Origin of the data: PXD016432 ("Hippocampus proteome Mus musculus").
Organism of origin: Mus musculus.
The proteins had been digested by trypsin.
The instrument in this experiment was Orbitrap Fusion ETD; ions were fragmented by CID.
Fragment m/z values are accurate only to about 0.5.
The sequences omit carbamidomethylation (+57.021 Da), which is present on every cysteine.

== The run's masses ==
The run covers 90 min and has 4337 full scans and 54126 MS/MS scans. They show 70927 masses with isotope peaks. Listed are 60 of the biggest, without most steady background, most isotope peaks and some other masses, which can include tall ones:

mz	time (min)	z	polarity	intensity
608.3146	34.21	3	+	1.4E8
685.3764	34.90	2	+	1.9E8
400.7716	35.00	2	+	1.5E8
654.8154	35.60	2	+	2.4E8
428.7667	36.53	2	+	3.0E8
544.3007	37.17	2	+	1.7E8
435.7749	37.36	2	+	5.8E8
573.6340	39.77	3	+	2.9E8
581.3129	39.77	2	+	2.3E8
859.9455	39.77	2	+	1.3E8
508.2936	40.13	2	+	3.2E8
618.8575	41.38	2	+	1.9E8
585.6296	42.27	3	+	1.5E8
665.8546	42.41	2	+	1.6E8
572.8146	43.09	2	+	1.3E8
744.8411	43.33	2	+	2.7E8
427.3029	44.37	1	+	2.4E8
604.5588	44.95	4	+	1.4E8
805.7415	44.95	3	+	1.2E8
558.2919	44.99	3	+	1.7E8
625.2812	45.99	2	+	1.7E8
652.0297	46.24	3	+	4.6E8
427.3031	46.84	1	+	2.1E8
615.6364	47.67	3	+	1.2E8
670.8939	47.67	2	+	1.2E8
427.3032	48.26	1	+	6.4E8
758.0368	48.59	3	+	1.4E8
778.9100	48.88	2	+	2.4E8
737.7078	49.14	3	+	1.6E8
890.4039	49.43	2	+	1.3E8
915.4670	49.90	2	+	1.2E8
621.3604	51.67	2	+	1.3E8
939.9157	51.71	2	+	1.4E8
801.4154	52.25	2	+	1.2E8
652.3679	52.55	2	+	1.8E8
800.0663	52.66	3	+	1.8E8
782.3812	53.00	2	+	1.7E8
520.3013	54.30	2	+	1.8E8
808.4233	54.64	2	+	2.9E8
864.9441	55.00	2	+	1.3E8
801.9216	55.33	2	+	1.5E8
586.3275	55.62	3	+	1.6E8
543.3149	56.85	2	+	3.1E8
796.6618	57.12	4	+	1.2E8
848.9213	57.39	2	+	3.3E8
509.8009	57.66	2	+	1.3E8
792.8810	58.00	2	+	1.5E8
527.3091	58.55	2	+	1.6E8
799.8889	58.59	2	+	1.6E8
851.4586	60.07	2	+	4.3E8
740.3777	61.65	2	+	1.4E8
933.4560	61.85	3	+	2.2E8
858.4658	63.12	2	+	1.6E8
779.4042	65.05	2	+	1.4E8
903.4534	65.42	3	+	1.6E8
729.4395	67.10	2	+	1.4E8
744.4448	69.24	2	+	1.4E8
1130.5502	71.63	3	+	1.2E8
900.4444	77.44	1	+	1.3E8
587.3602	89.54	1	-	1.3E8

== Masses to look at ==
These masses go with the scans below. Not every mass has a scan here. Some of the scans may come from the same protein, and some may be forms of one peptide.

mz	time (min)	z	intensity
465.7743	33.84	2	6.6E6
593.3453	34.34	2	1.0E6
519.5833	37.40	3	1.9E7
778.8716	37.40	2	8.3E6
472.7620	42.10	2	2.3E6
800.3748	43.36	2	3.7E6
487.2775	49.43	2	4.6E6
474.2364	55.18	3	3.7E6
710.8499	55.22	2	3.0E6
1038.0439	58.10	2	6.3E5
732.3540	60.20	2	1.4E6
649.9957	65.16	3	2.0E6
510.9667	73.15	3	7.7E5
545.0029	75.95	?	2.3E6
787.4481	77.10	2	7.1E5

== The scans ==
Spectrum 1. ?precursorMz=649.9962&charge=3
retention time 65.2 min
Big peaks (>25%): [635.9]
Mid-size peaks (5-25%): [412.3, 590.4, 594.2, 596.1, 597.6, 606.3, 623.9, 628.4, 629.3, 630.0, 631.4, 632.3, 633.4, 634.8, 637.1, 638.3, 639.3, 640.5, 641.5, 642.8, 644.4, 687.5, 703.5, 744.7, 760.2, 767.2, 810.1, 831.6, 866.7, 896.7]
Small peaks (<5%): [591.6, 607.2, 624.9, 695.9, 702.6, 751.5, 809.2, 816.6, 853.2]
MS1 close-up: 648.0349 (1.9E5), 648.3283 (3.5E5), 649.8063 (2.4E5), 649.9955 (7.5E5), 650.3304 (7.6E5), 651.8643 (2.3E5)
Fragment ions: 635.9 [y11-H2O++], 831.6 [y14++], 597.6 [y15+++], 632.3 [a5], 767.2 [y13++], 703.5 [y6], 590.4 [y5], 702.6 [y12++], 816.6 [y7]
Proposed sequence: [+43.0058]-DKEEDMLEVLLDATKR
Conf.: less likely, 35%
Runners-up: n/a

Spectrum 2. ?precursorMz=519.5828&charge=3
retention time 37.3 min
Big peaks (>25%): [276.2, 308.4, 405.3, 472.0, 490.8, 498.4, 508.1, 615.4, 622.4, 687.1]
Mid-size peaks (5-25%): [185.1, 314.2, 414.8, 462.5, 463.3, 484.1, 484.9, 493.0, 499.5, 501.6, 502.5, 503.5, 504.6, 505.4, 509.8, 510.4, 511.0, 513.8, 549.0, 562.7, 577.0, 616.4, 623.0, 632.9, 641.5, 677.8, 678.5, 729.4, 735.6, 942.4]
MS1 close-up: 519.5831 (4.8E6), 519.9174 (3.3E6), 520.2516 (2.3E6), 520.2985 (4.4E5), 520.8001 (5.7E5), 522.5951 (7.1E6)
Fragment ions: 490.8 [y12+++], 687.1 [y11++], 615.4 [y5], 472.0 [b8++], 622.4 [y10++], 276.2 [y2], 308.4 [y5++], 498.4 [y8++], 405.3 [y3], 549.0 [y9++], 641.5 [b11++], 513.8 [precursor-H2O+++], 942.4 [b8], 735.6 [y12++], 577.0 [b10++], 616.4 [y5 M+1], 414.8 [b7++], 729.4 [y6], 185.1 [b2], 314.2 [b3]
Proposed sequence: SPEFTHENPLETR
Conf.: almost certain, 99%
Runners-up: n/a

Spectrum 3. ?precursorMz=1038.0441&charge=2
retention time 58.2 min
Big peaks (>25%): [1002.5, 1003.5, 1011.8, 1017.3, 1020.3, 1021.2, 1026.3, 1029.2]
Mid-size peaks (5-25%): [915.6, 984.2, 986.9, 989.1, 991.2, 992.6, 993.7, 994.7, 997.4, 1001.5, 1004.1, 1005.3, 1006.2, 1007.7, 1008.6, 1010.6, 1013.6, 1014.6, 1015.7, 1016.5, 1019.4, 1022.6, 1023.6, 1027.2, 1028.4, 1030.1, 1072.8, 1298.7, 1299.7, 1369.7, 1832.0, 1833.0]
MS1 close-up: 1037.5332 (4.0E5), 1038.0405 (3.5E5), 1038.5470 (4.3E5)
Fragment ions: 1029.2 [precursor-H2O++], 1298.7 [y11], 1299.7 [y11 M+1], 1832.0 [b16], 1833.0 [b16 M+1], 1369.7 [y12]
Proposed sequence: [+43.0058]-VVYSTLAGEQYHEVLVPK
Conf.: less likely, 30%
Runners-up: n/a

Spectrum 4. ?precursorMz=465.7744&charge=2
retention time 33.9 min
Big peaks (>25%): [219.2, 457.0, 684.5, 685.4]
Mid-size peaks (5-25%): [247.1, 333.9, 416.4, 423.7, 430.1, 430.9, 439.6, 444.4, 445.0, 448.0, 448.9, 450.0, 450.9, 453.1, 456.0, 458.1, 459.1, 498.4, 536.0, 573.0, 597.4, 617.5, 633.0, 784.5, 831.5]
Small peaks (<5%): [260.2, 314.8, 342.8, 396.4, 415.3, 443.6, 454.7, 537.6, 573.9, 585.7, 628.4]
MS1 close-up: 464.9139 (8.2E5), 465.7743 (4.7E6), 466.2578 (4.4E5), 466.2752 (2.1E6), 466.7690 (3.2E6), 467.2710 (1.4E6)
Fragment ions: 684.5 [y6], 457.0 [precursor-H2O++], 219.2 [a2], 685.4 [y6 M+1], 247.1 [b2], 416.4 [y7++], 333.9 [y6-H2O++], 498.4 [y4], 597.4 [y5], 831.5 [y7], 784.5 [b7], 342.8 [y6++], 415.3 [b4-H2O], 260.2 [y2]
Proposed sequence: VFSVTHIK
Conf.: almost certain, 99%
Runners-up: n/a

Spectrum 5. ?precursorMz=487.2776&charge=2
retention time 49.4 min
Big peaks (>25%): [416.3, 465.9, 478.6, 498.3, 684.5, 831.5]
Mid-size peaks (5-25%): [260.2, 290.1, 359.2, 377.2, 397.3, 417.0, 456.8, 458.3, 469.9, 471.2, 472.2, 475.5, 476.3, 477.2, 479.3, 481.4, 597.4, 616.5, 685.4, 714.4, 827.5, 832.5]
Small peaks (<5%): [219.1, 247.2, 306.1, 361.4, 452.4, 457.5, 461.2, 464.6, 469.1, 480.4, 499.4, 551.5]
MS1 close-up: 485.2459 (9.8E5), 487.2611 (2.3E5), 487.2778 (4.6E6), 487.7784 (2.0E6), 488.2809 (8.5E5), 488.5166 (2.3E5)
Relative to scan 4, this peptide measures about 43.01 Da heavier. Recurring here: scan 4's y2, y4, y5, y6, y7 and y7++. Moved by the same mass: that scan's b2 to 290.1, b7 to 827.5.
Fragment ions: 478.6 [precursor-H2O++], 831.5 [y7], 684.5 [y6], 416.3 [y7++], 498.3 [y4], 597.4 [y5], 827.5 [b7], 832.5 [y7 M+1], 458.3 [b4-H2O], 685.4 [y6 M+1], 290.1 [b2], 476.3 [b4], 359.2 [b3-H2O], 260.2 [y2], 714.4 [b6], 397.3 [y3], 377.2 [b3], 499.4 [y4 M+1]
Proposed sequence: [+43.0058]-VFSVTHIK
Conf.: highly likely, 85%
Runners-up: n/a

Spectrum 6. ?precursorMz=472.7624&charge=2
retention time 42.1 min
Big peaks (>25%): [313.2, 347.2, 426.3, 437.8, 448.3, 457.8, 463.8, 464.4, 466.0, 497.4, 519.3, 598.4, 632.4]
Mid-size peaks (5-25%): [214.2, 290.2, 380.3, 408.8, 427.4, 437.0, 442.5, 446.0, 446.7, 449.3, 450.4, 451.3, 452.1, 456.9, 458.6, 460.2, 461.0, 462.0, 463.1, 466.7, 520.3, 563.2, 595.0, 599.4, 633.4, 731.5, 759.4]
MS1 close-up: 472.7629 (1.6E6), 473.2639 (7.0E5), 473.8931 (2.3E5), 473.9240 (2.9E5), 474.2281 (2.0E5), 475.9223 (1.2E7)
Fragment ions: 463.8 [precursor-H2O++], 347.2 [y3], 519.3 [y5], 598.4 [b6], 426.3 [b4], 632.4 [y6], 448.3 [y4], 497.4 [b5], 313.2 [b3], 599.4 [b6 M+1], 427.4 [b4 M+1], 731.5 [y7], 290.2 [y2], 520.3 [y5 M+1], 214.2 [b2], 633.4 [y6 M+1], 449.3 [y4 M+1]
Proposed sequence: [+43.0058]-GIVIATGDR
Conf.: highly likely, 85%
Runners-up: n/a

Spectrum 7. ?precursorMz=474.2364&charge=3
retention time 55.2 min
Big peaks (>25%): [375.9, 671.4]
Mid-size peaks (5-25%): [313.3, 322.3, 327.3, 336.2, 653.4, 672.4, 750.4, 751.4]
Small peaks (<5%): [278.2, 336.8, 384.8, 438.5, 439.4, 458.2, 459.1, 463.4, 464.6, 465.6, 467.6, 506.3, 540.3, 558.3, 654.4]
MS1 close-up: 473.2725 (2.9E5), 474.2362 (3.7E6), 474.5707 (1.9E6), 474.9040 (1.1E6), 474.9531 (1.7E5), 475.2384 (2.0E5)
Fragment ions: 375.9 [y6++], 671.4 [b6], 750.4 [y6], 336.2 [b6++], 672.4 [b6 M+1], 751.4 [y6 M+1], 558.3 [b5], 384.8 [b7++], 506.3 [y4]
Proposed sequence: GHEFSIPFVEMK
Conf.: highly likely, 90%
Runners-up: n/a

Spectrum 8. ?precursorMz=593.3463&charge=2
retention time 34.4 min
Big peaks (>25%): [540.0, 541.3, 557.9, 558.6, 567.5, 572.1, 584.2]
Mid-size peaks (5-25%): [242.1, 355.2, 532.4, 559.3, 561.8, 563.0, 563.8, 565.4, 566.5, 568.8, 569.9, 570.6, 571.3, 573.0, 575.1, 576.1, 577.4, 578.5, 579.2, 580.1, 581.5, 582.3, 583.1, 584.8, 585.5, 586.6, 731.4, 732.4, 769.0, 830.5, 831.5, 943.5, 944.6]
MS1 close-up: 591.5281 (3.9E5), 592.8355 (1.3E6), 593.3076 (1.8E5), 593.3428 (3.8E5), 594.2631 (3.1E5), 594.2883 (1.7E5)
Fragment ions: 584.2 [precursor-H2O++], 944.6 [y9], 242.1 [b2], 831.5 [y8], 355.2 [b3]
Proposed sequence: QLLVAKEGAEK
Conf.: more likely than not, 65%
Runners-up: n/a

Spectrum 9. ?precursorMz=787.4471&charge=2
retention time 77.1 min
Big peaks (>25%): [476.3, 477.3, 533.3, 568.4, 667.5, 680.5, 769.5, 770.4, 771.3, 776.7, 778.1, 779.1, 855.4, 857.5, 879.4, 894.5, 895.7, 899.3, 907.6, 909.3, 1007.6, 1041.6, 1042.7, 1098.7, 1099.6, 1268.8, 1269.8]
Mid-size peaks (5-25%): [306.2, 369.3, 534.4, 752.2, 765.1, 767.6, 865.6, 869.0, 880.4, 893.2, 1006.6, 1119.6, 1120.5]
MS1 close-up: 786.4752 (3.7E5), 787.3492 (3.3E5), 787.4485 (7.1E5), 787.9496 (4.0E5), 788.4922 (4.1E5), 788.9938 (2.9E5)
Fragment ions: 894.5 [b8], 533.3 [y5], 476.3 [y4], 1041.6 [b9], 907.6 [y8], 895.7 [b8 M+1], 1042.7 [b9 M+1], 1098.7 [b10], 667.5 [b6], 680.5 [y6], 1268.8 [b12], 568.4 [b5], 1119.6 [y10], 534.4 [y5 M+1], 306.2 [y2], 1006.6 [y9]
Proposed sequence: [+43.0058]-VQAILVNIFGGIMR
Conf.: highly likely, 85%
Runners-up: n/a

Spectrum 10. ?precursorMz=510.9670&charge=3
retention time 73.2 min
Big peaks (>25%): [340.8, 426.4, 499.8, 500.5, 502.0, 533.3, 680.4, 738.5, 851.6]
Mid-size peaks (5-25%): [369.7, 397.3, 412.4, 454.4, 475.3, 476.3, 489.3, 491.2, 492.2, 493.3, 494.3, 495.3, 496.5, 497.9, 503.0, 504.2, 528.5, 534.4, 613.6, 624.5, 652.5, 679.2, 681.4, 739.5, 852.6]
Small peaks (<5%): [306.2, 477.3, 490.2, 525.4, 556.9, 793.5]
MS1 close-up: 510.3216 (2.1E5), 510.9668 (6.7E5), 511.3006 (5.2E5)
Compared with scan 9, this peptide measures about 43.00 Da lighter. Shared peaks include that scan's y2, y4, y5 and y6. Shifted by that mass: scan 9's b5 to 525.4, b6 to 624.5, b8 to 851.6.
Fragment ions: 426.4 [b8++], 680.4 [y6], 533.3 [y5], 499.8 [b9++], 340.8 [y6++], 851.6 [b8], 738.5 [b7], 476.3 [y4], 454.4 [y8++], 624.5 [b6], 681.4 [y6 M+1], 528.5 [b10++], 534.4 [y5 M+1], 412.4 [b4], 613.6 [b12++], 739.5 [b7 M+1], 397.3 [y7++], 852.6 [b8 M+1], 369.7 [b7++], 652.5 [y12++], 679.2 [b13++], 793.5 [y7], 477.3 [y4 M+1], 525.4 [b5], 556.9 [b11++], 306.2 [y2]
Proposed sequence: VQAILVNIFGGIMR
Conf.: almost certain, 99%
Runners-up: n/a

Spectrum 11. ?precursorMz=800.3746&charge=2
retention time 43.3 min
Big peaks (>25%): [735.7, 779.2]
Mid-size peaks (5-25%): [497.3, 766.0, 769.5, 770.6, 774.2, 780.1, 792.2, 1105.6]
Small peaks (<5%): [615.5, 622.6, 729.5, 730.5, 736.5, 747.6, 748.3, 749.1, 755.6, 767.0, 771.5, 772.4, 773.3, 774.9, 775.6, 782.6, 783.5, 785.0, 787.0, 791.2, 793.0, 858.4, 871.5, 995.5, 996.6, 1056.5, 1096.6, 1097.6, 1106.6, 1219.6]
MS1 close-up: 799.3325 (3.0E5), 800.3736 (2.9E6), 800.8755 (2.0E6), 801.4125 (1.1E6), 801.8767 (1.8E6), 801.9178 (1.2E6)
Relative to scan 2, this peptide measures about 43.01 Da heavier. The peaks in common include that scan's y5, y6, y10++ and y12++.
Fragment ions: 735.7 [y12++], 995.5 [y8], 622.6 [y10++], 858.4 [y7], 729.5 [y6], 871.5 [b7], 615.5 [y5], 996.6 [y8 M+1]
Proposed sequence: [+43.0058]-SPEFTHENPLETR
Conf.: highly likely, 85%
Runners-up: n/a

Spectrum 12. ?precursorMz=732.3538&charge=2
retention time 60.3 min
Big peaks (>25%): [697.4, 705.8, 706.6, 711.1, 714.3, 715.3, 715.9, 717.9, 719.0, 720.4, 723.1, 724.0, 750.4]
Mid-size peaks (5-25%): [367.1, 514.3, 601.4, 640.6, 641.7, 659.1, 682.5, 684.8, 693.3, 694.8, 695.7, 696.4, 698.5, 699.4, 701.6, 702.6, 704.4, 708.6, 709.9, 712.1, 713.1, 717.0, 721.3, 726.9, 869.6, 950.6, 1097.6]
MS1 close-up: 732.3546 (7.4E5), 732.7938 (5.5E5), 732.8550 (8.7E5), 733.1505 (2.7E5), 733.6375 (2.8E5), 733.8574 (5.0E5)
Relative to scan 7, the neutral mass is about 43.01 Da heavier. Recurring here: that scan's y6. Moved by the same mass: that scan's b5 to 601.4, b6 to 714.3.
Fragment ions: 723.1 [precursor-H2O++], 714.3 [b6], 750.4 [y6], 696.4 [b6-H2O], 1097.6 [y9], 950.6 [y8], 682.5 [y11++], 367.1 [b3], 601.4 [b5], 514.3 [b4]
Proposed sequence: [+43.0058]-GHEFSIPFVEMK
Conf.: more likely than not, 70%
Runners-up: n/a

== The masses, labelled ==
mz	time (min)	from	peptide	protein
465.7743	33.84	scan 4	VFSVTHIK	Sv2a
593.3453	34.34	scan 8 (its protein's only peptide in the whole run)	QLLVAKEGAEK (uncertain)	Stim1, if the peptide is right (rests on one peptide)
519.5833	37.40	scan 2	SPEFTHENPLETR	Atp1a2
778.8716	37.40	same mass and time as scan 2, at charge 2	SPEFTHENPLETR	Atp1a2
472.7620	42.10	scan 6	[+43.0058]-GIVIATGDR	Atp1a2
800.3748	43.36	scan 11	[+43.0058]-SPEFTHENPLETR	Atp1a2
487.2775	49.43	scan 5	[+43.0058]-VFSVTHIK	Sv2a
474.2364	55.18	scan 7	GHEFSIPFVEMK	Tnr
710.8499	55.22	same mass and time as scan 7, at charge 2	GHEFSIPFVEMK	Tnr
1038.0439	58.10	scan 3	[+43.0058]-VVYSTLAGEQYHEVLVPK (only a guess)	Tnr, if the peptide is right
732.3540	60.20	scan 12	[+43.0058]-GHEFSIPFVEMK (uncertain)	Tnr, if the peptide is right
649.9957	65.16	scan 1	[+43.0058]-DKEEDMLEVLLDATKR (only a guess)	Tnr, if the peptide is right
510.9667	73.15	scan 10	VQAILVNIFGGIMR	Sucla2
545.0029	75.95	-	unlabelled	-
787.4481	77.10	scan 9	[+43.0058]-VQAILVNIFGGIMR	Sucla2

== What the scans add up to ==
- Scans 2, 6 and 11: 2 peptides of Sodium/potassium-transporting ATPase subunit alpha-2 (Atp1a2, Q6PIE5). These scans cover residues 226-238 and 254-262 of its 1020 residues.